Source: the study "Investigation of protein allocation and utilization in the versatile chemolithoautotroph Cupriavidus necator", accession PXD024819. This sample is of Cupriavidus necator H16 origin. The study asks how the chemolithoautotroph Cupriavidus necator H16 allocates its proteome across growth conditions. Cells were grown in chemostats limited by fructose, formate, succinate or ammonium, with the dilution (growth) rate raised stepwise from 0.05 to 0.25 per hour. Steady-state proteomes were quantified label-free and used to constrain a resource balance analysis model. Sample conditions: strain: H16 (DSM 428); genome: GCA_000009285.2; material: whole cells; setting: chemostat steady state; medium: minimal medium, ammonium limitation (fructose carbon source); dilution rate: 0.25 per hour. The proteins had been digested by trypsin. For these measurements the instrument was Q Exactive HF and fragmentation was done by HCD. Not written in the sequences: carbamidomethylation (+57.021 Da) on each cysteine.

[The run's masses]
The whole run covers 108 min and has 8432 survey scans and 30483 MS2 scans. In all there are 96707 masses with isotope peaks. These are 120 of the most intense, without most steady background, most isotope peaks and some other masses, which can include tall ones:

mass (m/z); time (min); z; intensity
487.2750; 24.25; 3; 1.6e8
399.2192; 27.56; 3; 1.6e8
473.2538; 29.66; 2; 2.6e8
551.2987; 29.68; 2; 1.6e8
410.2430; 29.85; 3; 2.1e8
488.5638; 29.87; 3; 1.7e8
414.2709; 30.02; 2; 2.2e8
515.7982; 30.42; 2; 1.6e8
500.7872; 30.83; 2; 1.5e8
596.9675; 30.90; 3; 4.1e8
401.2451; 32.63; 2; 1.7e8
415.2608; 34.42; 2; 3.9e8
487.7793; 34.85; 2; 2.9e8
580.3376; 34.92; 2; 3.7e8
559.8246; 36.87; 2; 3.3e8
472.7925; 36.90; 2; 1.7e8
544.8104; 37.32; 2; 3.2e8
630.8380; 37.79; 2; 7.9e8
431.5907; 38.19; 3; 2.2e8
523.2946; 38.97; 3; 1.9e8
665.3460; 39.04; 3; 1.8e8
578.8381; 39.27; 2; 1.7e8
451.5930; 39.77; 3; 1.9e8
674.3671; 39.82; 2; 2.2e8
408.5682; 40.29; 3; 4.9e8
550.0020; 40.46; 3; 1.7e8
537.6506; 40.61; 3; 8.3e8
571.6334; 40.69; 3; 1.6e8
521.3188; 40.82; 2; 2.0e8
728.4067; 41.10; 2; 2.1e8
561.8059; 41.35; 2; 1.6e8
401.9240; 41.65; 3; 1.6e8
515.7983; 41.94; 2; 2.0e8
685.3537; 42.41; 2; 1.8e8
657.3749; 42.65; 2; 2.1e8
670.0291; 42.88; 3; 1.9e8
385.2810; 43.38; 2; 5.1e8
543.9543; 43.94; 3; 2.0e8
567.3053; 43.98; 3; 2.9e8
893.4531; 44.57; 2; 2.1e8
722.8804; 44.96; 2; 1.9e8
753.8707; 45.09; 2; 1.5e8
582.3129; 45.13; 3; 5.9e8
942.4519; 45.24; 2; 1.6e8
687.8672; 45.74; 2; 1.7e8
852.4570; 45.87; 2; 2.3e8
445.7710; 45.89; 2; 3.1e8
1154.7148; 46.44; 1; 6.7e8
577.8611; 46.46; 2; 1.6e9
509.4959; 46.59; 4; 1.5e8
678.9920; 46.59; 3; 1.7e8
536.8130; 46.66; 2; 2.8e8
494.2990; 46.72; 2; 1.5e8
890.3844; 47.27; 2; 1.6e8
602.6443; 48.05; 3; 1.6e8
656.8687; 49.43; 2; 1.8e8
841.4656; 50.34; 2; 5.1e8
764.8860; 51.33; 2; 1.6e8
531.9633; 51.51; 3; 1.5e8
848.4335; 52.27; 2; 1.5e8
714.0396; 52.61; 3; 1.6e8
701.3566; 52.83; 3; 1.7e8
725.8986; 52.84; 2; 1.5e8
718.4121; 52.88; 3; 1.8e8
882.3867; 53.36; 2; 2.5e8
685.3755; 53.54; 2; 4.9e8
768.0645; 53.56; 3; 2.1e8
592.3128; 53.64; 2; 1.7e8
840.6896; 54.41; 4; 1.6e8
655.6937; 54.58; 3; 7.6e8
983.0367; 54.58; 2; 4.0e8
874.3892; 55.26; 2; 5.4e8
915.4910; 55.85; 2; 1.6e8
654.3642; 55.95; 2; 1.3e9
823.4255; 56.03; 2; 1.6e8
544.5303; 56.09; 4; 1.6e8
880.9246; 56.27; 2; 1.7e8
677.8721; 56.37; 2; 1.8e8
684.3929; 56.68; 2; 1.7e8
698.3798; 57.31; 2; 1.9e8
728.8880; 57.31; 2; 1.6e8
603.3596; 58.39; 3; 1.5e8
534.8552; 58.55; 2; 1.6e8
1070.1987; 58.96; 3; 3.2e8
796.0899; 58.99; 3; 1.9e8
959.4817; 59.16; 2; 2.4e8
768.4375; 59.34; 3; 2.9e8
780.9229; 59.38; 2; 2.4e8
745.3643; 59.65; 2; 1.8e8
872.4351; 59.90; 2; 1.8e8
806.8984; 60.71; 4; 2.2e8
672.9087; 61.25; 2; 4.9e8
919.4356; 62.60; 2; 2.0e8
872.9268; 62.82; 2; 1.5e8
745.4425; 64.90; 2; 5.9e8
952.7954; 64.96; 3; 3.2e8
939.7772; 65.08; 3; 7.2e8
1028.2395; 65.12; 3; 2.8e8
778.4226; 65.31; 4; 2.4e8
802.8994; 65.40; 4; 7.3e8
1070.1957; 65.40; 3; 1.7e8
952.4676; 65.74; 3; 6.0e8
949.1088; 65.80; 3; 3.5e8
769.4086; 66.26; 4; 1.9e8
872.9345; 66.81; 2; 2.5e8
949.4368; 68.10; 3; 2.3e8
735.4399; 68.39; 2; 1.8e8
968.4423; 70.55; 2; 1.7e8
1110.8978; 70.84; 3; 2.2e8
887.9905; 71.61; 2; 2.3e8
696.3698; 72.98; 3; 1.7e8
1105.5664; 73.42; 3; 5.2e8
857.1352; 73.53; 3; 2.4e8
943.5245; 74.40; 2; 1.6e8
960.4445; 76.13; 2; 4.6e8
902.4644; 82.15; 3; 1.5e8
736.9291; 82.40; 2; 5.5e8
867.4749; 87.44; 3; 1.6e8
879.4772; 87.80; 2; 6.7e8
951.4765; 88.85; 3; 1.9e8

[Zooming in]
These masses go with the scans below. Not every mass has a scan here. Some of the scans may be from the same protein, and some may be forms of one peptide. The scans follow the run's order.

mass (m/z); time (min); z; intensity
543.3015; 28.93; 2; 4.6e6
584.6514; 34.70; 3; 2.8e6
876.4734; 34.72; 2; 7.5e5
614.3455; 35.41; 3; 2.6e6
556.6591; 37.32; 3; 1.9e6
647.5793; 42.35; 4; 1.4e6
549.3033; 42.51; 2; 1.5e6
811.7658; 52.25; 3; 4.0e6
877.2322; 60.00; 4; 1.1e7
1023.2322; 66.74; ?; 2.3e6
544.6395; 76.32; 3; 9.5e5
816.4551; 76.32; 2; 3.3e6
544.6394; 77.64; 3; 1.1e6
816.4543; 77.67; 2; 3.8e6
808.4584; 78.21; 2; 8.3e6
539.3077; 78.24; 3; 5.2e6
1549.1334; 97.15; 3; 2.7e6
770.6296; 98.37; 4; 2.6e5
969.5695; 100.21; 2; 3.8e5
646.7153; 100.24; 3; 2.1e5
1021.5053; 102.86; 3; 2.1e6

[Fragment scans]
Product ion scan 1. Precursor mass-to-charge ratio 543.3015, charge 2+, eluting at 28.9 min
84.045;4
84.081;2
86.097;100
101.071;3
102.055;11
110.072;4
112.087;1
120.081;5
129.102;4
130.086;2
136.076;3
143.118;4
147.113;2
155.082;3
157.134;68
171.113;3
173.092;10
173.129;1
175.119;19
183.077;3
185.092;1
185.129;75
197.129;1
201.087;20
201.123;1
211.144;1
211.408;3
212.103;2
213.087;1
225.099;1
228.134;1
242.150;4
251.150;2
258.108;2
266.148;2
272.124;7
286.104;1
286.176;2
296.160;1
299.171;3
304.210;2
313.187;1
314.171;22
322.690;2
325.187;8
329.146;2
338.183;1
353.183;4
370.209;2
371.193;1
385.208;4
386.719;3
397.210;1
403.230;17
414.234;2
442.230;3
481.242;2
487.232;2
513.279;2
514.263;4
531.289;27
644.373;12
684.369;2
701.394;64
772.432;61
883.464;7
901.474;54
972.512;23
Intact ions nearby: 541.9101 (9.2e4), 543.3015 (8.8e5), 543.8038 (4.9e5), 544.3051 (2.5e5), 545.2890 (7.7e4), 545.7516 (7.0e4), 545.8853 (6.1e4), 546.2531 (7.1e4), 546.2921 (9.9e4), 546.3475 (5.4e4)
Matched peaks:
| m/z | ion |
|---|---|
| 175.119 | y1 |
| 403.230 | y3 |
| 531.289 | y4 |
| 644.373 | y5 |
| 322.690 | y5(2+) |
| 701.394 | y6 |
| 772.432 | y7 |
| 386.719 | y7(2+) |
| 901.474 | y8 |
| 972.512 | y9 |
| 185.129 | b2 |
| 314.171 | b3 |
| 385.208 | b4 |
| 442.230 | b5 |
| 513.279 | y4-H2O |
| 514.263 | y4-NH3 |
| 684.369 | y6-NH3 |
| 883.464 | y8-H2O |
| 296.160 | b3-H2O |
| 157.134 | a2 |
| 286.176 | a3 |
| 414.234 | a5 |
| 143.118 | int(GL-CO) |
| 171.113 | int(GL) |
| 173.092 | int(AE-CO) |
| 183.077 | int(AE-H2O) |
| 201.087 | int(AE) |
| 228.134 | int(QV) |
| 242.150 | int(LQ) |
| 258.108 | int(EAG) |
| 272.124 | int(AEA) |
| 299.171 | int(GLQ) |
| 329.146 | int(AEAG) |
| 370.209 | int(AGLQ) |
| 371.193 | int(EAGL) |
| 84.045 | imm(E-H2O) |
| 86.097 | imm(L/I) |
| 101.071 | imm(Q) |
| 102.055 | imm(E) |
| 112.087 | imm(R-NH3) |
Putative peptide: LAEAGLQVER
Probability correct: 99%
Other candidates: none found
Source protein: D-3-phosphoglycerate dehydrogenase (serA4, Q0K308)

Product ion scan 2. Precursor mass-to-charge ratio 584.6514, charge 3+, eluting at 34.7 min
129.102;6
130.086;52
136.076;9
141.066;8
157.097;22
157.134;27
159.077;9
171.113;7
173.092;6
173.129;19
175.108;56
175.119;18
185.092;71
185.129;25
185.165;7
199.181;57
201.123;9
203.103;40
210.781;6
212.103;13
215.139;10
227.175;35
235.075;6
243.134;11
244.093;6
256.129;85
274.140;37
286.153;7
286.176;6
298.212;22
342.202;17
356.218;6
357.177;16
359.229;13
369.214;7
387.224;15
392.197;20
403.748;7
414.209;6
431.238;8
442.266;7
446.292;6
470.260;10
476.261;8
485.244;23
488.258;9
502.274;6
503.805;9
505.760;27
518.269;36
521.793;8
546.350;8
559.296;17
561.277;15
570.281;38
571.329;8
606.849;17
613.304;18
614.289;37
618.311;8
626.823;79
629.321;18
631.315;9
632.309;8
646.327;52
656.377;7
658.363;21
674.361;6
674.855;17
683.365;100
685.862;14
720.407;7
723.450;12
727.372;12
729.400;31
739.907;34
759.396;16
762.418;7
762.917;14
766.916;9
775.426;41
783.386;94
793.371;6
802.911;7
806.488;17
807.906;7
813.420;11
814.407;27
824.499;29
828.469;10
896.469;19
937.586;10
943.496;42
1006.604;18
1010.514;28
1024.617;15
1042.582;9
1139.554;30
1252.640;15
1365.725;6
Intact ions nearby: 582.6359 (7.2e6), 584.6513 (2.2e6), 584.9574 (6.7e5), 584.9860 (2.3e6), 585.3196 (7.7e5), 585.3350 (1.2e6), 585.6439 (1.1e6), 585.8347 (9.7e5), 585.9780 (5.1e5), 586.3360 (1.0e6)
Matched peaks:
| m/z | ion |
|---|---|
| 175.119 | y1 |
| 431.238 | y4 |
| 518.269 | y5 |
| 646.327 | y6 |
| 783.386 | y7 |
| 392.197 | y7(2+) |
| 896.469 | y8 |
| 1010.514 | y9 |
| 505.760 | y9(2+) |
| 1139.554 | y10 |
| 570.281 | y10(2+) |
| 1252.640 | y11 |
| 626.823 | y11(2+) |
| 1365.725 | y12 |
| 683.365 | y12(2+) |
| 739.907 | y13(2+) |
| 775.426 | y14(2+) |
| 203.103 | b2 |
| 274.140 | b3 |
| 387.224 | b4 |
| 414.209 | y4-NH3 |
| 561.277 | y10-H2O(2+) |
| 618.311 | y11-NH3(2+) |
| 674.361 | y12-H2O(2+) |
| 674.855 | y12-NH3(2+) |
| 766.916 | y14-NH3(2+) |
| 185.092 | b2-H2O |
| 256.129 | b3-H2O |
| 369.214 | b4-H2O |
| 175.108 | a2 |
| 359.229 | a4 |
| 141.066 | int(SA-H2O) |
| 157.134 | int(AI-CO) |
| 159.077 | int(SA) |
| 173.092 | int(TA) |
| 185.129 | int(AI) |
| 215.139 | int(LE-CO) |
| 243.134 | int(LE) |
| 244.093 | int(EN) |
| 286.176 | int(TAI) |
| 298.212 | int(AIL) |
| 356.218 | int(LLE) |
| 357.177 | int(LEN) |
| 470.260 | int(LLEN) |
Putative peptide: TTAILLENIHQSANAR
Probability correct: 99%
Other candidates: none found
Source protein: D-3-phosphoglycerate dehydrogenase (serA4, Q0K308)
Probably co-isolated: LIDVAVAANQR/2 at m/z 585.34, with b2 227.175, b3 342.202, y4 488.258, y5 559.296, y6 658.363, y7 729.400, y8 828.469, y9 943.496

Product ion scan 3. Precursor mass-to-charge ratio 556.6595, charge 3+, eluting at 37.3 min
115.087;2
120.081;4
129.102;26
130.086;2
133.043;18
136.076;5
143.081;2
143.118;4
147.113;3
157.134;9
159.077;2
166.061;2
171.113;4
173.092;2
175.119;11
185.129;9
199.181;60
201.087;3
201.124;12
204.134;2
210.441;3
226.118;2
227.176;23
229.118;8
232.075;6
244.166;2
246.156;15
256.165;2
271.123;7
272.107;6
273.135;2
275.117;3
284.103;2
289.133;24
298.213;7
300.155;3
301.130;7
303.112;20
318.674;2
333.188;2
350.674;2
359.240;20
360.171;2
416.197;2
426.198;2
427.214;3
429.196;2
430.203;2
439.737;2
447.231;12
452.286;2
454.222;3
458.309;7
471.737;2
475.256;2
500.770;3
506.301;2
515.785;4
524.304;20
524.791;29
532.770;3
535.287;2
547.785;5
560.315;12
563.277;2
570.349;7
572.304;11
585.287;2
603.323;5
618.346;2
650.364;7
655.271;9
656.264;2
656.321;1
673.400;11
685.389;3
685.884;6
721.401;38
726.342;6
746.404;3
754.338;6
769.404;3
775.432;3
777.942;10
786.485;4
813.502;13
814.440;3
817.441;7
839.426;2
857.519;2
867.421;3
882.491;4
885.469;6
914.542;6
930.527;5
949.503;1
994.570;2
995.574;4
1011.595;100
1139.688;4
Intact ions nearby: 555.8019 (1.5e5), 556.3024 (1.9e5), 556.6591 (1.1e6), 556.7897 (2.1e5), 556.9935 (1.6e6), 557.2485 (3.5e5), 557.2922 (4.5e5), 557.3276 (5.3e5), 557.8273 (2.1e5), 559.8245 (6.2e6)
Matched peaks:
| m/z | ion |
|---|---|
| 175.119 | y1 |
| 333.188 | y3 |
| 447.231 | y4 |
| 560.315 | y5 |
| 673.400 | y6 |
| 786.485 | y7 |
| 857.519 | y8 |
| 914.542 | y9 |
| 1011.595 | y10 |
| 506.301 | y10(2+) |
| 1139.688 | y11 |
| 570.349 | y11(2+) |
| 650.364 | y12(2+) |
| 685.884 | y13(2+) |
| 721.401 | y14(2+) |
| 777.942 | y15(2+) |
| 227.176 | b2 |
| 298.213 | b3 |
| 882.491 | b9 |
| 995.574 | b10 |
| 430.203 | y4-NH3 |
| 994.570 | y10-NH3 |
| 199.181 | a2 |
| 115.087 | int(AA-CO) |
| 143.081 | int(AA) |
| 157.134 | int(LA-CO) |
| 159.077 | int(AS) |
| 185.129 | int(LA) |
| 226.118 | int(PGA) |
| 232.075 | int(AC) |
| 256.165 | int(LAA) |
| 289.133 | int(CK) |
| 303.112 | int(AAC) |
| 360.171 | int(ACK) |
| 416.197 | int(LAAC) |
| 452.286 | int(PGAIL) |
| 133.043 | imm(C(cam)) |
Putative peptide: ILAACKPGAILINASR
Probability correct: 99%
Other candidates: none found
Source protein: D-3-phosphoglycerate dehydrogenase (serA4, Q0K308)

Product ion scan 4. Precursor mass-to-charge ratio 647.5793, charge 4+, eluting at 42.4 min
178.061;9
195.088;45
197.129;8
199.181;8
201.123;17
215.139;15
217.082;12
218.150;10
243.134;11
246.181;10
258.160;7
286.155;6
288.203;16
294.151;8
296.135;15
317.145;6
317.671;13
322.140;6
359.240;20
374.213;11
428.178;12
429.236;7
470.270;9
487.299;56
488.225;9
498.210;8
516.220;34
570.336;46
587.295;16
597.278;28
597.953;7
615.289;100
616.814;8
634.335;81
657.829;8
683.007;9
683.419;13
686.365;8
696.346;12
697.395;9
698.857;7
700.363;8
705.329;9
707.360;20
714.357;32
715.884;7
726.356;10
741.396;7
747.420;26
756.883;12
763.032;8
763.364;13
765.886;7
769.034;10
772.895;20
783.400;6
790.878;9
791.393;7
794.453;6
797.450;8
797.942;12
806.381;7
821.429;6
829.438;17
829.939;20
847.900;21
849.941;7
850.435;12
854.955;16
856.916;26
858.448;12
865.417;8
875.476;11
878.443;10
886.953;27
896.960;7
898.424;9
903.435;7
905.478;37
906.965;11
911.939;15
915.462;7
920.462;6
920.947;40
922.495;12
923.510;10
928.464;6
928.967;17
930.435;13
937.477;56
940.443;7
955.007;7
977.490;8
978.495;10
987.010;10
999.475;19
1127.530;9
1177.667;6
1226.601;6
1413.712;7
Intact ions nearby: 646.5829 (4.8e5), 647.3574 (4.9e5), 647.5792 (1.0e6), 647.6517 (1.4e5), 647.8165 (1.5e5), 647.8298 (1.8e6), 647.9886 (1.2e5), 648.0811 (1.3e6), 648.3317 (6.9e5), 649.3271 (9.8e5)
Matched peaks:
| m/z | ion |
|---|---|
| 288.203 | y2 |
| 359.240 | y3 |
| 487.299 | y4 |
| 634.335 | y5 |
| 317.671 | y5(2+) |
| 747.420 | y6 |
| 374.213 | y6(2+) |
| 875.476 | y7 |
| 772.895 | y13(2+) |
| 829.438 | y14(2+) |
| 886.953 | y15(2+) |
| 937.477 | y16(2+) |
| 987.010 | y17(2+) |
| 195.088 | b2 |
| 296.135 | b3 |
| 516.220 | b5 |
| 615.289 | b6 |
| 714.357 | b7 |
| 930.435 | b9 |
| 657.829 | b12(2+) |
| 1413.712 | b13 |
| 707.360 | b13(2+) |
| 856.916 | b16(2+) |
| 920.947 | b17(2+) |
| 977.490 | b18(2+) |
| 470.270 | y4-NH3 |
| 570.336 | y5-CH4SO |
| 683.419 | y6-CH4SO |
| 858.448 | y7-NH3 |
| 854.955 | y15-CH4SO(2+) |
| 878.443 | y15-NH3(2+) |
| 905.478 | y16-CH4SO(2+) |
| 928.464 | y16-H2O(2+) |
| 928.967 | y16-NH3(2+) |
| 955.007 | y17-CH4SO(2+) |
| 978.495 | y17-NH3(2+) |
| 498.210 | b5-H2O |
| 597.278 | b6-H2O |
| 696.346 | b7-H2O |
| 911.939 | b17-H2O(2+) |
| 488.225 | a5 |
| 587.295 | a6 |
| 686.365 | a7 |
| 197.129 | int(VP) |
| 201.123 | int(VT) |
| 217.082 | int(TD) |
| 322.140 | int(TGY) |
| 428.178 | int(PSDQ) |
| 429.236 | int(VTDL) |
| 829.939 | y14(2+) 13C |
Putative peptide: GHTGYVVTDLDRVPSDQLM(+15.99)QALR
Probability correct: 99%
Other candidates: none found
Source protein: D-3-phosphoglycerate dehydrogenase (serA4, Q0K308)

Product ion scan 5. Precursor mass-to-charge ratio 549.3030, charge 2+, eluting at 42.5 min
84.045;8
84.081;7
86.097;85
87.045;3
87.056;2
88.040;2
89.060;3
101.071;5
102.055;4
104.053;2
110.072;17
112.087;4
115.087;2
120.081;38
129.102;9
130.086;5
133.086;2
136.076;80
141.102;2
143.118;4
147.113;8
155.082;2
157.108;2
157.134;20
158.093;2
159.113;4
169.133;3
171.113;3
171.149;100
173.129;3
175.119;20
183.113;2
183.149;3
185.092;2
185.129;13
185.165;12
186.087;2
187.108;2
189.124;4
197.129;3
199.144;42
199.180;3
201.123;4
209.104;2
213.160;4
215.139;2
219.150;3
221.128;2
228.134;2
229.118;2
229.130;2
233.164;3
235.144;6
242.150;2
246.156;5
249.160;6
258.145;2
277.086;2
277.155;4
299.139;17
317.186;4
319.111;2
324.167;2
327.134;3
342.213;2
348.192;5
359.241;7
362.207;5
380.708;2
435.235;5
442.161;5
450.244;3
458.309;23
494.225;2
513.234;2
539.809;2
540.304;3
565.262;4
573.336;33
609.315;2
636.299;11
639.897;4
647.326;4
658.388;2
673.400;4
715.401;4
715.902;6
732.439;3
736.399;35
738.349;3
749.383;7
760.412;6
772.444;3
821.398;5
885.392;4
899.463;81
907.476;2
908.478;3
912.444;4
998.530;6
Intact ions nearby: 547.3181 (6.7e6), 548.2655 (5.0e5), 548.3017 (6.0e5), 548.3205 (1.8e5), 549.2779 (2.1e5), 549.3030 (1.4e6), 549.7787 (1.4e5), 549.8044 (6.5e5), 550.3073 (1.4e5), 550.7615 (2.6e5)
Matched peaks:
| m/z | ion |
|---|---|
| 175.119 | y1 |
| 246.156 | y2 |
| 359.241 | y3 |
| 458.309 | y4 |
| 573.336 | y5 |
| 736.399 | y6 |
| 899.463 | y7 |
| 998.530 | y8 |
| 199.144 | b2 |
| 362.207 | b3 |
| 157.108 | y1-H2O |
| 158.093 | y1-NH3 |
| 229.130 | y2-NH3 |
| 342.213 | y3-NH3 |
| 171.149 | a2 |
| 157.134 | int(LA-CO) |
| 185.129 | int(LA) |
| 185.165 | int(VL-CO) |
| 213.160 | int(VL) |
| 299.139 | int(YY-CO) |
| 327.134 | int(YY) |
| 442.161 | int(YYD) |
| 86.097 | imm(L/I) |
| 88.040 | imm(D) |
| 112.087 | imm(R-NH3) |
| 136.076 | imm(Y) |
Putative peptide: VVYYDVLAR
Probability correct: 99%
Other candidates: none found
Source protein: D-3-phosphoglycerate dehydrogenase (serA4, Q0K308)

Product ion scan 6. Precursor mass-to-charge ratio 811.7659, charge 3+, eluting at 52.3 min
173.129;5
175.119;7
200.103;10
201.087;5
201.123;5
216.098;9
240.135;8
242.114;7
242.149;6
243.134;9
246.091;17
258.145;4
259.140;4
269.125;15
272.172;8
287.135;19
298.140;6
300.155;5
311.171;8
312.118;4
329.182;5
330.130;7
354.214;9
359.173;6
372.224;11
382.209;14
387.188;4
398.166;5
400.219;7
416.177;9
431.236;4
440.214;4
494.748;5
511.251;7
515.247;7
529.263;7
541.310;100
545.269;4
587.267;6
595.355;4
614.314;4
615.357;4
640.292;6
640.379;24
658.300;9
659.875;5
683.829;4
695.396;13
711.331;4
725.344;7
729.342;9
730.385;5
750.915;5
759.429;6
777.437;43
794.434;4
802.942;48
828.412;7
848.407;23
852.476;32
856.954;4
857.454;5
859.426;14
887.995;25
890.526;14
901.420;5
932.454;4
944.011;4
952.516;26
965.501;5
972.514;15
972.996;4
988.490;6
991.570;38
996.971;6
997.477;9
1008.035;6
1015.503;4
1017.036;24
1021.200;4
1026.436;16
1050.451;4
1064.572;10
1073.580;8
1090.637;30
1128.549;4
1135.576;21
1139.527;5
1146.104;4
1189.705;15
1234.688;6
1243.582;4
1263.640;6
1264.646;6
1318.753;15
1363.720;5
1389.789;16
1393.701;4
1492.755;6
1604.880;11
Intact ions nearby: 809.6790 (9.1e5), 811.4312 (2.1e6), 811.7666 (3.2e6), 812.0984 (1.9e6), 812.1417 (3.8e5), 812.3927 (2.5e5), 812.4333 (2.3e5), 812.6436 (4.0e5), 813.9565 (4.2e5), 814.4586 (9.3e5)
Matched peaks:
| m/z | ion |
|---|---|
| 175.119 | y1 |
| 272.172 | y2 |
| 541.310 | y5 |
| 640.379 | y6 |
| 777.437 | y7 |
| 890.526 | y8 |
| 991.570 | y9 |
| 1090.637 | y10 |
| 1189.705 | y11 |
| 595.355 | y11(2+) |
| 1318.753 | y12 |
| 659.875 | y12(2+) |
| 1389.789 | y13 |
| 695.396 | y13(2+) |
| 759.429 | y14(2+) |
| 1604.880 | y15 |
| 802.942 | y15(2+) |
| 852.476 | y16(2+) |
| 887.995 | y17(2+) |
| 952.516 | y18(2+) |
| 1017.036 | y19(2+) |
| 1073.580 | y20(2+) |
| 200.103 | b3 |
| 287.135 | b4 |
| 400.219 | b5 |
| 529.263 | b6 |
| 658.300 | b7 |
| 729.342 | b8 |
| 828.412 | b9 |
| 1243.582 | b13 |
| 750.915 | y14-NH3(2+) |
| 794.434 | y15-NH3(2+) |
| 944.011 | y18-NH3(2+) |
| 1008.035 | y19-H2O(2+) |
| 1064.572 | y20-H2O(2+) |
| 269.125 | b4-H2O |
| 382.209 | b5-H2O |
| 511.251 | b6-H2O |
| 640.292 | b7-H2O |
| 711.331 | b8-H2O |
| 259.140 | a4 |
| 372.224 | a5 |
| 173.129 | int(SL-CO) |
| 201.087 | int(EA) |
| 201.123 | int(SL) |
| 216.098 | int(SQ) |
| 240.135 | int(GSL-H2O) |
| 243.134 | int(LE) |
| 258.145 | int(GSL) |
| 300.155 | int(EAV) |
| 312.118 | int(EEA-H2O) |
| 329.182 | int(AGSL) |
| 330.130 | int(EEA) |
| 387.188 | int(GSLE) |
| 416.177 | int(SQAE) |
Putative peptide: AAGSLEEAVSQAEVVTLHVPATPR via the M+1 peak
Probability correct: 99%
Other candidates: none found
Source protein: D-3-phosphoglycerate dehydrogenase (serA4, Q0K308)

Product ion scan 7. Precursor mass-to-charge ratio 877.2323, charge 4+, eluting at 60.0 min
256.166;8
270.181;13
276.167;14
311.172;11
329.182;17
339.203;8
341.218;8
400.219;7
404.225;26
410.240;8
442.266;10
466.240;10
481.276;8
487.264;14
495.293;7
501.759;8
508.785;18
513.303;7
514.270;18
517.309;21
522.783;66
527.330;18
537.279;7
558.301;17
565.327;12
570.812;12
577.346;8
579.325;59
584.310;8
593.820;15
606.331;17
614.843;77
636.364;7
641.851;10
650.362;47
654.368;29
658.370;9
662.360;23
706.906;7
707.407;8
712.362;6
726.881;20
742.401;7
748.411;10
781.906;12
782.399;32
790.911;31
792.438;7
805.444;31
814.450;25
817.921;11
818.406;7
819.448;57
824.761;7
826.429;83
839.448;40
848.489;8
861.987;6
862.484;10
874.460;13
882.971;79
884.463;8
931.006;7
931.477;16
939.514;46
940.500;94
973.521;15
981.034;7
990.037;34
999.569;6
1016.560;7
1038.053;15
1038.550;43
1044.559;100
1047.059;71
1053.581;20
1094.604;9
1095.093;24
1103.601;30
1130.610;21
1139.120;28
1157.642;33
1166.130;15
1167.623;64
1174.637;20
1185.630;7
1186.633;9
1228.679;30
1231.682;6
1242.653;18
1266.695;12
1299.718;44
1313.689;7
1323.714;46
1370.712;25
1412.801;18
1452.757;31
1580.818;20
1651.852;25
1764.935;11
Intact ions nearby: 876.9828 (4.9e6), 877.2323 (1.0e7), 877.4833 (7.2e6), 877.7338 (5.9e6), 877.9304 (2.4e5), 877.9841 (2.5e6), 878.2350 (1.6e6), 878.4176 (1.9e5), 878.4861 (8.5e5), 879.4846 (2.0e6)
Matched peaks:
| m/z | ion |
|---|---|
| 276.167 | y2 |
| 404.225 | y3 |
| 517.309 | y4 |
| 654.368 | y5 |
| 839.448 | y7 |
| 940.500 | y8 |
| 1053.581 | y9 |
| 1167.623 | y10 |
| 584.310 | y10(2+) |
| 1266.695 | y11 |
| 1323.714 | y12 |
| 662.360 | y12(2+) |
| 1452.757 | y13 |
| 726.881 | y13(2+) |
| 1580.818 | y14 |
| 790.911 | y14(2+) |
| 1651.852 | y15 |
| 826.429 | y15(2+) |
| 1764.935 | y16 |
| 882.971 | y16(2+) |
| 939.514 | y17(2+) |
| 990.037 | y18(2+) |
| 1047.059 | y19(2+) |
| 1103.601 | y20(2+) |
| 1139.120 | y21(2+) |
| 1174.637 | y22(2+) |
| 341.218 | b3 |
| 577.346 | b5 |
| 748.411 | b7 |
| 819.448 | b8 |
| 973.521 | b10 |
| 487.264 | b10(2+) |
| 1044.559 | b11 |
| 522.783 | b11(2+) |
| 1157.642 | b12 |
| 579.325 | b12(2+) |
| 1228.679 | b13 |
| 614.843 | b13(2+) |
| 1299.718 | b14 |
| 650.362 | b14(2+) |
| 1412.801 | b15 |
| 706.906 | b15(2+) |
| 814.450 | b17(2+) |
| 636.364 | y5-H2O |
| 781.906 | y14-H2O(2+) |
| 782.399 | y14-NH3(2+) |
| 817.921 | y15-NH3(2+) |
| 874.460 | y16-NH3(2+) |
| 931.006 | y17-NH3(2+) |
| 981.034 | y18-H2O(2+) |
| 1038.053 | y19-H2O(2+) |
| 1038.550 | y19-NH3(2+) |
| 1094.604 | y20-H2O(2+) |
| 1095.093 | y20-NH3(2+) |
| 1130.610 | y21-NH3(2+) |
| 1166.130 | y22-NH3(2+) |
| 514.270 | b11-NH3(2+) |
| 570.812 | b12-NH3(2+) |
| 606.331 | b13-NH3(2+) |
| 641.851 | b14-NH3(2+) |
| 805.444 | b17-H2O(2+) |
| 861.987 | b18-H2O(2+) |
| 862.484 | b18-NH3(2+) |
| 1016.560 | a11 |
| 256.166 | int(ALA) |
| 311.172 | int(LNT-H2O) |
| 329.182 | int(LNT) |
| 339.203 | int(PGAL) |
| 400.219 | int(ALNT) |
| 410.240 | int(PGALA) |
| 442.266 | int(LNTL) |
| 481.276 | int(PGALAA) |
| 707.407 | b15(2+) 13C |
Putative peptide: LLNVHGNAPGALAALNTLLAQEGVNITGQHLQTR via the M+1 peak
Probability correct: 99%
Other candidates: none found
Source protein: D-3-phosphoglycerate dehydrogenase (serA4, Q0K308)

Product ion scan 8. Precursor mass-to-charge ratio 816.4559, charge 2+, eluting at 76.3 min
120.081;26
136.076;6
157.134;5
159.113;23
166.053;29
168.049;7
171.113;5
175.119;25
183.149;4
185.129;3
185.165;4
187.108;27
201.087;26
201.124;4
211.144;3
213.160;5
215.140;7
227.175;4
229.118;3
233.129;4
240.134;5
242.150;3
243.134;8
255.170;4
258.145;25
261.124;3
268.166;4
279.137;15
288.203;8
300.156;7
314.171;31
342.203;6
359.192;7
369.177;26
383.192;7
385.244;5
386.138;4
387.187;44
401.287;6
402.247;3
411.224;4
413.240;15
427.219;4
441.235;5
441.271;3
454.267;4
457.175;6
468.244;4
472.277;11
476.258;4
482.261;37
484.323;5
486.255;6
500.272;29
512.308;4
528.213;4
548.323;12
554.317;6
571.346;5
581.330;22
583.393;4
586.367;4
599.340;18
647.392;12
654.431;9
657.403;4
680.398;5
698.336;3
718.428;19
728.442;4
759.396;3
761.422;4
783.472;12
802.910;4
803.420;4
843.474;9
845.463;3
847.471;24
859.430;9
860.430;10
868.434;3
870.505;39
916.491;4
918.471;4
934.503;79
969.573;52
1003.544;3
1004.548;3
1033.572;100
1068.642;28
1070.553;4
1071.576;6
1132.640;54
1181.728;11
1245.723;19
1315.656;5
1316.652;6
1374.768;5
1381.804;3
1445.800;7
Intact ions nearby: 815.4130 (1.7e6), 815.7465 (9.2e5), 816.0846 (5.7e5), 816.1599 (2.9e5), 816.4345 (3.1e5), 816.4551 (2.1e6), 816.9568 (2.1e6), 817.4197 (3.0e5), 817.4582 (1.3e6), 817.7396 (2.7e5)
Matched peaks:
| m/z | ion |
|---|---|
| 175.119 | y1 |
| 288.203 | y2 |
| 401.287 | y3 |
| 548.323 | y4 |
| 647.392 | y5 |
| 718.428 | y6 |
| 847.471 | y7 |
| 934.503 | y8 |
| 1033.572 | y9 |
| 1132.640 | y10 |
| 1245.723 | y11 |
| 1374.768 | y12 |
| 1445.800 | y13 |
| 187.108 | b2 |
| 258.145 | b3 |
| 387.187 | b4 |
| 500.272 | b5 |
| 599.340 | b6 |
| 484.323 | y4-CH4SO |
| 583.393 | y5-CH4SO |
| 654.431 | y6-CH4SO |
| 783.472 | y7-CH4SO |
| 870.505 | y8-CH4SO |
| 916.491 | y8-H2O |
| 969.573 | y9-CH4SO |
| 1068.642 | y10-CH4SO |
| 1181.728 | y11-CH4SO |
| 1381.804 | y13-CH4SO |
| 240.134 | b3-H2O |
| 369.177 | b4-H2O |
| 482.261 | b5-H2O |
| 581.330 | b6-H2O |
| 680.398 | b7-H2O |
| 159.113 | a2 |
| 359.192 | a4 |
| 472.277 | a5 |
| 571.346 | a6 |
| 171.113 | int(VA) |
| 185.165 | int(LV-CO) |
| 201.087 | int(AE) |
| 213.160 | int(LV) |
| 215.140 | int(EL-CO) |
| 227.175 | int(LL) |
| 243.134 | int(EL) |
| 261.124 | int(M(+15.99)L) |
| 300.156 | int(VAE) |
| 314.171 | int(AEL) |
| 342.203 | int(ELV) |
| 413.240 | int(VAEL) |
| 441.271 | int(ELVV) |
Putative peptide: SVAELVVSEAVM(+15.99)LLR
Probability correct: 99%
Other candidates: none found
Source protein: D-3-phosphoglycerate dehydrogenase (serA4, Q0K308)
Probably co-isolated: ISDEDLAGLFPTLDIDAALAQVR/3 at m/z 815.10, with b2 201.124, y3 402.247, y5 586.367, y6 657.403, y7 728.442, y8 843.474, y10 1071.576

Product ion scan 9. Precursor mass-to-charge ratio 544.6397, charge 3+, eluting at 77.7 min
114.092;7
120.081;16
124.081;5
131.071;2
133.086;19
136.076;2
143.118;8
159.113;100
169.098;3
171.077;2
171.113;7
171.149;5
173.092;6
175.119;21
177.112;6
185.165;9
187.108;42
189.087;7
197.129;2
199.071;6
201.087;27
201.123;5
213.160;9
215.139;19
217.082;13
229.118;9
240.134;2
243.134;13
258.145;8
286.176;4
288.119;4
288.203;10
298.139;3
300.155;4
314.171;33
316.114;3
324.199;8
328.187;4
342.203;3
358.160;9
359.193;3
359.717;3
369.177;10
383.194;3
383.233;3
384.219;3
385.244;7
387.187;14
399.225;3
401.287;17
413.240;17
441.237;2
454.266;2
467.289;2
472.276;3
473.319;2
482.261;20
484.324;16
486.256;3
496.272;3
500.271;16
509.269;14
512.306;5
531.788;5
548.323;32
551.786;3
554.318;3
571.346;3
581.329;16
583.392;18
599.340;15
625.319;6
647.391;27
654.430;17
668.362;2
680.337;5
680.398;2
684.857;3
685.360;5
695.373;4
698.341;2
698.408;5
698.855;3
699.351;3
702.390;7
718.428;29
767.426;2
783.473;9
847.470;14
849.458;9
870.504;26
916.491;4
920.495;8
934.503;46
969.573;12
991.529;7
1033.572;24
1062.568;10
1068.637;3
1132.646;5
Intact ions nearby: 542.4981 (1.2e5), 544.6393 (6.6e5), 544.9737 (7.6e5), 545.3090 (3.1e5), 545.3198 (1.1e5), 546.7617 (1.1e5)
The same neutral mass as scan 8, at another charge. Recurring here: scan 8's y3, y4, y5, y6, y7, y8, y9 and y10.
Matched peaks:
| m/z | ion |
|---|---|
| 175.119 | y1 |
| 288.203 | y2 |
| 401.287 | y3 |
| 548.323 | y4 |
| 647.391 | y5 |
| 324.199 | y5(2+) |
| 718.428 | y6 |
| 359.717 | y6(2+) |
| 847.470 | y7 |
| 934.503 | y8 |
| 1033.572 | y9 |
| 1132.646 | y10 |
| 187.108 | b2 |
| 258.145 | b3 |
| 387.187 | b4 |
| 500.271 | b5 |
| 599.340 | b6 |
| 698.408 | b7 |
| 484.324 | y4-CH4SO |
| 583.392 | y5-CH4SO |
| 654.430 | y6-CH4SO |
| 783.473 | y7-CH4SO |
| 870.504 | y8-CH4SO |
| 916.491 | y8-H2O |
| 969.573 | y9-CH4SO |
| 1068.637 | y10-CH4SO |
| 169.098 | b2-H2O |
| 240.134 | b3-H2O |
| 369.177 | b4-H2O |
| 482.261 | b5-H2O |
| 581.329 | b6-H2O |
| 680.398 | b7-H2O |
| 767.426 | b8-H2O |
| 159.113 | a2 |
| 359.193 | a4 |
| 472.276 | a5 |
| 571.346 | a6 |
| 143.118 | int(VA-CO) |
| 171.113 | int(VA) |
| 173.092 | int(AE-CO) |
| 185.165 | int(LV-CO) |
| 189.087 | int(SE-CO) |
| 199.071 | int(SE-H2O) |
| 201.087 | int(AE) |
| 213.160 | int(LV) |
| 215.139 | int(EL-CO) |
| 217.082 | int(SE) |
| 243.134 | int(EL) |
| 286.176 | int(VVS) |
| 288.119 | int(SEA) |
| 300.155 | int(VAE) |
| 314.171 | int(AEL) |
| 342.203 | int(ELV) |
| 413.240 | int(VAEL) |
Putative peptide: SVAELVVSEAVM(+15.99)LLR
Probability correct: 99%
Other candidates: none found
Source protein: D-3-phosphoglycerate dehydrogenase (serA4, Q0K308)

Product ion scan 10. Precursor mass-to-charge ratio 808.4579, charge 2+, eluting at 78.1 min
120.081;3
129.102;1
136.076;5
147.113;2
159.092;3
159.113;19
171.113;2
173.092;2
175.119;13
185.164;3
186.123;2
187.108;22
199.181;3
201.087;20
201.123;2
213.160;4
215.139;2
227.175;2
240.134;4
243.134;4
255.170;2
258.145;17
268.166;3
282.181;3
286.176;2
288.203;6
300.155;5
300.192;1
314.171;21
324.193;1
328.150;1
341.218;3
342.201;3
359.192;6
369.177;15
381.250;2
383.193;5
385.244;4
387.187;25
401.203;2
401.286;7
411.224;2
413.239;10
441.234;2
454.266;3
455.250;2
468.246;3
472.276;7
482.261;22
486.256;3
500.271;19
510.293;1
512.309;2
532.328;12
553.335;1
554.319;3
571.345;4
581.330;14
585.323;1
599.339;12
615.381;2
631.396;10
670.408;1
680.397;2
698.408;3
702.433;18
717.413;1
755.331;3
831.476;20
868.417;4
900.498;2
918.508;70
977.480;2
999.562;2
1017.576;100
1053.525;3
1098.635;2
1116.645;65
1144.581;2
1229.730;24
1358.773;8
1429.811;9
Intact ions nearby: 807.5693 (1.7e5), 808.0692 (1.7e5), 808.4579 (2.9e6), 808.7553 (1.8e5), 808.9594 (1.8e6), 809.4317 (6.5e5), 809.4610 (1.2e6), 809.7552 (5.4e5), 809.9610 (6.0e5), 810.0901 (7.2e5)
Relative to scan 8, the neutral mass is about 16.00 Da lighter. Recurring here: scan 8's b2, b3, b4, b5, b6, y1, y2 and y3. Shifted by that mass: that scan's y4 to 532.328, y5 to 631.396, y6 to 702.433, y7 to 831.476, y8 to 918.508.
Matched peaks:
| m/z | ion |
|---|---|
| 175.119 | y1 |
| 288.203 | y2 |
| 401.286 | y3 |
| 532.328 | y4 |
| 631.396 | y5 |
| 702.433 | y6 |
| 831.476 | y7 |
| 918.508 | y8 |
| 1017.576 | y9 |
| 1116.645 | y10 |
| 1229.730 | y11 |
| 1358.773 | y12 |
| 1429.811 | y13 |
| 187.108 | b2 |
| 258.145 | b3 |
| 387.187 | b4 |
| 500.271 | b5 |
| 599.339 | b6 |
| 698.408 | b7 |
| 900.498 | y8-H2O |
| 999.562 | y9-H2O |
| 1098.635 | y10-H2O |
| 240.134 | b3-H2O |
| 369.177 | b4-H2O |
| 482.261 | b5-H2O |
| 581.330 | b6-H2O |
| 680.397 | b7-H2O |
| 159.113 | a2 |
| 359.192 | a4 |
| 472.276 | a5 |
| 571.345 | a6 |
| 171.113 | int(VA) |
| 173.092 | int(AE-CO) |
| 185.164 | int(LV-CO) |
| 199.181 | int(LL-CO) |
| 201.087 | int(AE) |
| 213.160 | int(LV) |
| 215.139 | int(EL-CO) |
| 227.175 | int(LL) |
| 243.134 | int(EL) |
| 268.166 | int(VVS-H2O) |
| 286.176 | int(VVS) |
| 300.155 | int(VAE) |
| 314.171 | int(AEL) |
| 324.193 | int(ELV-H2O) |
| 342.201 | int(ELV) |
| 413.239 | int(VAEL) |
Putative peptide: SVAELVVSEAVMLLR
Probability correct: 99%
Other candidates: none found
Source protein: D-3-phosphoglycerate dehydrogenase (serA4, Q0K308)

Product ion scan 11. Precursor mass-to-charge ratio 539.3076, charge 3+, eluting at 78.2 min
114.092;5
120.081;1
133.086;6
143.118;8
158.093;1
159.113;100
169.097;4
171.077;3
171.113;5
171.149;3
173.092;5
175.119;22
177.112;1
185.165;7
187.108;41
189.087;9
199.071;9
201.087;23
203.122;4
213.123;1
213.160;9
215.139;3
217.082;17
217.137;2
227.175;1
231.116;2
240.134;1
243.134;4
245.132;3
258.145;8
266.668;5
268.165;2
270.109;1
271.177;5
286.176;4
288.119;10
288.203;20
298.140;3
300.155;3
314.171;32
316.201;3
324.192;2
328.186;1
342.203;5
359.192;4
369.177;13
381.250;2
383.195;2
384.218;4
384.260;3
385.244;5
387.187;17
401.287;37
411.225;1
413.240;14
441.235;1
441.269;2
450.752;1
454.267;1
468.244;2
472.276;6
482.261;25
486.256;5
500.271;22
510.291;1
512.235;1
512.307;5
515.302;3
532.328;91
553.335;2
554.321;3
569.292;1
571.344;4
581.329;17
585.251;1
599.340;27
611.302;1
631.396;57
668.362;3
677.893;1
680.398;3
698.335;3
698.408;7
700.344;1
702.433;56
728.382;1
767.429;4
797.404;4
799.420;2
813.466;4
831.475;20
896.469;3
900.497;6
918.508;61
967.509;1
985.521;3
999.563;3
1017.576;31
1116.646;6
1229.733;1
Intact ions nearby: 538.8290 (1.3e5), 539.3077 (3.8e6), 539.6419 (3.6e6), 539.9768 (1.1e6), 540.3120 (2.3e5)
The same neutral mass as scan 10, in a different charge state and at about the same time. The peaks in common include that scan's y4, y5, y6, y7, y8, y9, y10 and y11.
Matched peaks:
| m/z | ion |
|---|---|
| 175.119 | y1 |
| 288.203 | y2 |
| 401.287 | y3 |
| 532.328 | y4 |
| 266.668 | y4(2+) |
| 631.396 | y5 |
| 316.201 | y5(2+) |
| 702.433 | y6 |
| 831.475 | y7 |
| 918.508 | y8 |
| 1017.576 | y9 |
| 1116.646 | y10 |
| 1229.733 | y11 |
| 187.108 | b2 |
| 258.145 | b3 |
| 387.187 | b4 |
| 500.271 | b5 |
| 599.340 | b6 |
| 698.408 | b7 |
| 985.521 | b10 |
| 158.093 | y1-NH3 |
| 271.177 | y2-NH3 |
| 384.260 | y3-NH3 |
| 515.302 | y4-NH3 |
| 813.466 | y7-H2O |
| 900.497 | y8-H2O |
| 450.752 | y8-H2O(2+) |
| 999.563 | y9-H2O |
| 169.097 | b2-H2O |
| 240.134 | b3-H2O |
| 369.177 | b4-H2O |
| 482.261 | b5-H2O |
| 581.329 | b6-H2O |
| 680.398 | b7-H2O |
| 767.429 | b8-H2O |
| 896.469 | b9-H2O |
| 967.509 | b10-H2O |
| 159.113 | a2 |
| 359.192 | a4 |
| 472.276 | a5 |
| 571.344 | a6 |
| 143.118 | int(VA-CO) |
| 171.113 | int(VA) |
| 173.092 | int(AE-CO) |
| 185.165 | int(LV-CO) |
| 189.087 | int(SE-CO) |
| 199.071 | int(SE-H2O) |
| 201.087 | int(AE) |
| 203.122 | int(VM-CO) |
| 213.160 | int(LV) |
| 215.139 | int(EL-CO) |
| 217.082 | int(SE) |
| 217.137 | int(ML-CO) |
| 227.175 | int(LL) |
| 231.116 | int(VM) |
| 243.134 | int(EL) |
| 245.132 | int(ML) |
| 268.165 | int(VVS-H2O) |
| 270.109 | int(SEA-H2O) |
| 286.176 | int(VVS) |
| 288.119 | int(SEA) |
| 300.155 | int(VAE) |
| 314.171 | int(AEL) |
| 324.192 | int(ELV-H2O) |
| 342.203 | int(ELV) |
| 413.240 | int(VAEL) |
| 441.269 | int(ELVV) |
Putative peptide: SVAELVVSEAVMLLR
Probability correct: 99%
Other candidates: none found
Source protein: D-3-phosphoglycerate dehydrogenase (serA4, Q0K308)

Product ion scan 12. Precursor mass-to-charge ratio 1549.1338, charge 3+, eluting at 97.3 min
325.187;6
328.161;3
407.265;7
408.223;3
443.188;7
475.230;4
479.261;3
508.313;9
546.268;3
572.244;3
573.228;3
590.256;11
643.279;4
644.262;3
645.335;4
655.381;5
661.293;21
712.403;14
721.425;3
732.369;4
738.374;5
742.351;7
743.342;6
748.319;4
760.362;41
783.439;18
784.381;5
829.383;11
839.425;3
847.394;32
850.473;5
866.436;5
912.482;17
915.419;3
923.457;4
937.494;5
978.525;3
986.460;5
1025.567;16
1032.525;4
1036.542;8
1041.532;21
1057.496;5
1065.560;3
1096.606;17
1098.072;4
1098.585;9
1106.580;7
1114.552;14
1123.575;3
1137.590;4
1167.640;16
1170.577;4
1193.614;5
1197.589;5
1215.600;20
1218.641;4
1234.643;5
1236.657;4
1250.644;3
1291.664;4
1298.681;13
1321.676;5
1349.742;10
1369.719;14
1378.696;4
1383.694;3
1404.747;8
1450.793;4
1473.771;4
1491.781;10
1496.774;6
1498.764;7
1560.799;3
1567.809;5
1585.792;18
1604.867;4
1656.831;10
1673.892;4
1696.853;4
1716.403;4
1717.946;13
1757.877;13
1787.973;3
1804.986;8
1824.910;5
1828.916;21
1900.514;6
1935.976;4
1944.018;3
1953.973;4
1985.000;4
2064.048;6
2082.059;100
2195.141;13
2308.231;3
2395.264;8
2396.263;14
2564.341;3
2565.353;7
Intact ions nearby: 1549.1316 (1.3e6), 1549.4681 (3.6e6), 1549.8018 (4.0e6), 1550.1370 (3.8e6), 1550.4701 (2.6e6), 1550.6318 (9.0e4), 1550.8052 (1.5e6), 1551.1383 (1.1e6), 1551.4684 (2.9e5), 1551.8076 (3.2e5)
Matched peaks: nothing assigned
Putative peptide: not identified

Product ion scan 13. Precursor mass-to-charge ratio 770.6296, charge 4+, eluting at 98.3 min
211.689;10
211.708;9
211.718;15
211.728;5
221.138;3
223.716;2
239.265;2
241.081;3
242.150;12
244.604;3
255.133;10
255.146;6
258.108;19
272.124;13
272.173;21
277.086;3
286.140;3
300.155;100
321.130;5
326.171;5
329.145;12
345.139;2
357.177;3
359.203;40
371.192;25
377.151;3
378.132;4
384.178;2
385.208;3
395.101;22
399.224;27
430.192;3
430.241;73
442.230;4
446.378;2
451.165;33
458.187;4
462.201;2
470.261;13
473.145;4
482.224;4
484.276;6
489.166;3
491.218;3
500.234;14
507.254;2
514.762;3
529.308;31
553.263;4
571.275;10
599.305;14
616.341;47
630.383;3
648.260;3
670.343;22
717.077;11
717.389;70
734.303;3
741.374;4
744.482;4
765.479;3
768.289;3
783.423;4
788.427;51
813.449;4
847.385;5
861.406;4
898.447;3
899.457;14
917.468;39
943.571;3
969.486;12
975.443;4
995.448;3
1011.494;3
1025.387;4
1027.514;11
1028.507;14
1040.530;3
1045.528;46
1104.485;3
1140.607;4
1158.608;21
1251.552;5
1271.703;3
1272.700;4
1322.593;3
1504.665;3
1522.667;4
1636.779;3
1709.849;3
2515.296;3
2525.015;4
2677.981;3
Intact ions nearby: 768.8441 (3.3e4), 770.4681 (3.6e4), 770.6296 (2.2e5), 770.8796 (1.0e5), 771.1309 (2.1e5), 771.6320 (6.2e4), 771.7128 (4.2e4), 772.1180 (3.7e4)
Matched peaks:
| m/z | ion |
|---|---|
| 272.173 | y2 |
| 359.203 | y3 |
| 430.241 | y4 |
| 529.308 | y5 |
| 616.341 | y6 |
| 717.389 | y7 |
| 788.427 | y8 |
| 917.468 | y9 |
| 1045.528 | y10 |
| 1158.608 | y11 |
| 1271.703 | y12 |
| 300.155 | b3 |
| 399.224 | b4 |
| 470.261 | b5 |
| 599.305 | b6 |
| 670.343 | b7 |
| 783.423 | b8 |
| 898.447 | b9 |
| 969.486 | b10 |
| 1040.530 | b11 |
| 255.146 | y2-NH3 |
| 899.457 | y9-H2O |
| 1027.514 | y10-H2O |
| 1028.507 | y10-NH3 |
| 1140.607 | y11-H2O |
| 242.150 | int(LQ) |
| 258.108 | int(QE) |
| 272.124 | int(AEA) |
| 277.086 | int(M(+15.99)E) |
| 329.145 | int(QEA) |
| 345.139 | int(DQT) |
| 371.192 | int(LQE) |
| 377.151 | int(QTM(+15.99)) |
| 378.132 | int(TM(+15.99)E) |
| 385.208 | int(AEAI) |
| 430.192 | int(QEAT) |
| 442.230 | int(LQEA) |
| 462.201 | int(AFDQ) |
| 484.276 | int(ELLQ) |
| 491.218 | int(TM(+15.99)EL) |
| 1272.700 | y12 13C |
Putative peptide: DALVAEAIDAAFDQTM(+15.99)ELLQEATSVASPR via the M+1 peak
Probability correct: 99%
Other candidates: none found
Source protein: Transcriptional regulator, TetR/AcrR-family (H16_A1727, Q0KAX0)

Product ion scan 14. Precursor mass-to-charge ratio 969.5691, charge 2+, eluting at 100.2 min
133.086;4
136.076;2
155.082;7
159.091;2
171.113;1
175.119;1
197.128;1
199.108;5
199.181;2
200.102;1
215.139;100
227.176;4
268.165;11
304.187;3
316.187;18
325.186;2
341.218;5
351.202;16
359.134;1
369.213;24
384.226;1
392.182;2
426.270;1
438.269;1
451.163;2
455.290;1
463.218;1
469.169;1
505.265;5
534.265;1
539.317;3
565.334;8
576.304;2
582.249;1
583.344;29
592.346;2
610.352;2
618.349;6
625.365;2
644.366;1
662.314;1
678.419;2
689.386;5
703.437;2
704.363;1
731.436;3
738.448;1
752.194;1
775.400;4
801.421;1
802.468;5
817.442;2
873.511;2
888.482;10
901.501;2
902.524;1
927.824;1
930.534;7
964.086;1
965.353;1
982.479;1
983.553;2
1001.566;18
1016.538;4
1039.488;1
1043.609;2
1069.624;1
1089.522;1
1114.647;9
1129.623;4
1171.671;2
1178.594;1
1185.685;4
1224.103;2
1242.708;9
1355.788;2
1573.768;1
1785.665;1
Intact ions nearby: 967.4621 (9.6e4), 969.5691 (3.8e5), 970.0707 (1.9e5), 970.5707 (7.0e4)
Matched peaks:
| m/z | ion |
|---|---|
| 215.139 | y2 |
| 316.187 | y3 |
| 583.344 | y6 |
| 227.176 | b2 |
| 455.290 | b4 |
| 618.349 | b5 |
| 731.436 | b6 |
| 802.468 | b7 |
| 930.534 | b8 |
| 1001.566 | b9 |
| 1114.647 | b10 |
| 1185.685 | b11 |
| 1242.708 | b12 |
| 1355.788 | b13 |
| 197.128 | y2-H2O |
| 565.334 | y6-H2O |
| 678.419 | y7-H2O |
| 983.553 | b9-H2O |
| 199.181 | a2 |
| 703.437 | a6 |
| 155.082 | int(PG) |
| 171.113 | int(GL) |
| 199.108 | int(TP) |
| 200.102 | int(AQ) |
| 268.165 | int(GLP) |
| 325.186 | int(GLPG) |
| 369.213 | int(PGLT) |
| 384.226 | int(LAQA) |
| 392.182 | int(LDY) |
| 463.218 | int(DYLA) |
| 505.265 | int(LLDY) |
| 136.076 | imm(Y) |
Putative peptide: LLLDYLAQAIAGLPGLTPV
Probability correct: 99%
Other candidates: none found
Source protein: LysR family transcriptional regulator (H16_B2512, Q0JY80)

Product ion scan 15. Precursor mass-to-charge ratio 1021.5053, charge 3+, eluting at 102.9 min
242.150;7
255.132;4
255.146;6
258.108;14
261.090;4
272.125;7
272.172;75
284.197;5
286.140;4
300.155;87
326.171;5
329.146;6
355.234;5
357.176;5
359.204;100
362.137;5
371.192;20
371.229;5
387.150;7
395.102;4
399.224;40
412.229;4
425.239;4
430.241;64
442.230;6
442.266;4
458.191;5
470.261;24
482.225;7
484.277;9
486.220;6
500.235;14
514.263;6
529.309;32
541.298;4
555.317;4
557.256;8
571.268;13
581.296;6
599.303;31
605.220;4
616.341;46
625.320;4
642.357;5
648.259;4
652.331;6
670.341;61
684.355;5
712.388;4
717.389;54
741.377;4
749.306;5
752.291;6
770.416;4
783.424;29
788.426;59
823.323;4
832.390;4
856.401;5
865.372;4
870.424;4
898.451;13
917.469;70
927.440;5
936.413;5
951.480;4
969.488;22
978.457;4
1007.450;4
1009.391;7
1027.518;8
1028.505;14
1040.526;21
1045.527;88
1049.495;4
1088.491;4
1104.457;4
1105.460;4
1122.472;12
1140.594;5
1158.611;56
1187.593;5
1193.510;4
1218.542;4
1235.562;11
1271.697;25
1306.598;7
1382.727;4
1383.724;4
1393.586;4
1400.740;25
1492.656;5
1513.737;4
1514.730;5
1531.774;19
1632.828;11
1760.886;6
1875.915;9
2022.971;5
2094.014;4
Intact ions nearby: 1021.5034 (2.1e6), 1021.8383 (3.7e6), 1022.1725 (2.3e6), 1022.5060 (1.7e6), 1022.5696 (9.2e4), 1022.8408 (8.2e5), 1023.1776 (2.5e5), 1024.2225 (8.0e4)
Matched peaks:
| m/z | ion |
|---|---|
| 272.172 | y2 |
| 359.204 | y3 |
| 430.241 | y4 |
| 529.309 | y5 |
| 616.341 | y6 |
| 717.389 | y7 |
| 788.426 | y8 |
| 917.469 | y9 |
| 1045.527 | y10 |
| 1158.611 | y11 |
| 1271.697 | y12 |
| 1400.740 | y13 |
| 1531.774 | y14 |
| 1632.828 | y15 |
| 1760.886 | y16 |
| 1875.915 | y17 |
| 2022.971 | y18 |
| 2094.014 | y19 |
| 300.155 | b3 |
| 399.224 | b4 |
| 470.261 | b5 |
| 599.303 | b6 |
| 670.341 | b7 |
| 783.424 | b8 |
| 898.451 | b9 |
| 969.488 | b10 |
| 1040.526 | b11 |
| 1187.593 | b12 |
| 255.146 | y2-NH3 |
| 412.229 | y4-H2O |
| 770.416 | y8-H2O |
| 1027.518 | y10-H2O |
| 1028.505 | y10-NH3 |
| 514.263 | y10-H2O(2+) |
| 1140.594 | y11-H2O |
| 1382.727 | y13-H2O |
| 1383.724 | y13-NH3 |
| 581.296 | b6-H2O |
| 652.331 | b7-H2O |
| 951.480 | b10-H2O |
| 371.229 | a4 |
| 442.266 | a5 |
| 242.150 | int(LQ) |
| 258.108 | int(QE) |
| 261.090 | int(ME) |
| 272.125 | int(AEA) |
| 284.197 | int(ALV) |
| 329.146 | int(QEA) |
| 355.234 | int(LLQ) |
| 362.137 | int(TME) |
| 371.192 | int(LQE) |
| 442.230 | int(LQEA) |
| 484.277 | int(ELLQ) |
Putative peptide: DALVAEAIDAAFDQTMELLQEATSVASPR
Probability correct: 99%
Other candidates: none found
Source protein: Transcriptional regulator, TetR/AcrR-family (H16_A1727, Q0KAX0)

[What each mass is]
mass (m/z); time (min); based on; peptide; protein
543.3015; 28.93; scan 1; LAEAGLQVER; serA4
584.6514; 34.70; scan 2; TTAILLENIHQSANAR; serA4
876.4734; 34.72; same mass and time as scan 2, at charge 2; TTAILLENIHQSANAR; serA4
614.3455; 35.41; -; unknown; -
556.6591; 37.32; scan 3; ILAACKPGAILINASR; serA4
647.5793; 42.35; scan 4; GHTGYVVTDLDRVPSDQLM(+15.99)QALR; serA4
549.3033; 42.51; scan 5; VVYYDVLAR; serA4
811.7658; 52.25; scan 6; AAGSLEEAVSQAEVVTLHVPATPR via the M+1 peak; serA4
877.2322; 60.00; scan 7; LLNVHGNAPGALAALNTLLAQEGVNITGQHLQTR via the M+1 peak; serA4
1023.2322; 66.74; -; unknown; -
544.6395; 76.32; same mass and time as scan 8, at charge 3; SVAELVVSEAVM(+15.99)LLR; serA4
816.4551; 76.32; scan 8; SVAELVVSEAVM(+15.99)LLR; serA4
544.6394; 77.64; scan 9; SVAELVVSEAVM(+15.99)LLR; serA4
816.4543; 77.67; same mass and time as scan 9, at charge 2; SVAELVVSEAVM(+15.99)LLR; serA4
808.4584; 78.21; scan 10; SVAELVVSEAVMLLR; serA4
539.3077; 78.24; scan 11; SVAELVVSEAVMLLR; serA4
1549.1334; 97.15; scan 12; unknown; -
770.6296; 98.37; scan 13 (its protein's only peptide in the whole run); DALVAEAIDAAFDQTM(+15.99)ELLQEATSVASPR via the M+1 peak; Transcriptional regulator, TetR/AcrR-family (Q0KAX0) (rests on one peptide)
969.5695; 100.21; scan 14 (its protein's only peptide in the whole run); LLLDYLAQAIAGLPGLTPV; LysR family transcriptional regulator (Q0JY80) (rests on one peptide)
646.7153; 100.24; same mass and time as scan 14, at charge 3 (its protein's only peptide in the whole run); LLLDYLAQAIAGLPGLTPV; LysR family transcriptional regulator (Q0JY80) (rests on one peptide)
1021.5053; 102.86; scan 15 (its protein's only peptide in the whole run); DALVAEAIDAAFDQTMELLQEATSVASPR; Transcriptional regulator, TetR/AcrR-family (Q0KAX0) (rests on one peptide)

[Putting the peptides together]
- Scans 1, 2, 3, 4, 5, 6, 7, 8, 9, 10 and 11: 8 peptides of D-3-phosphoglycerate dehydrogenase (serA4, Q0K308). These scans cover residues 7-32, 106-120, 172-180, 188-211, 220-235 and 336-392 of its 405 residues.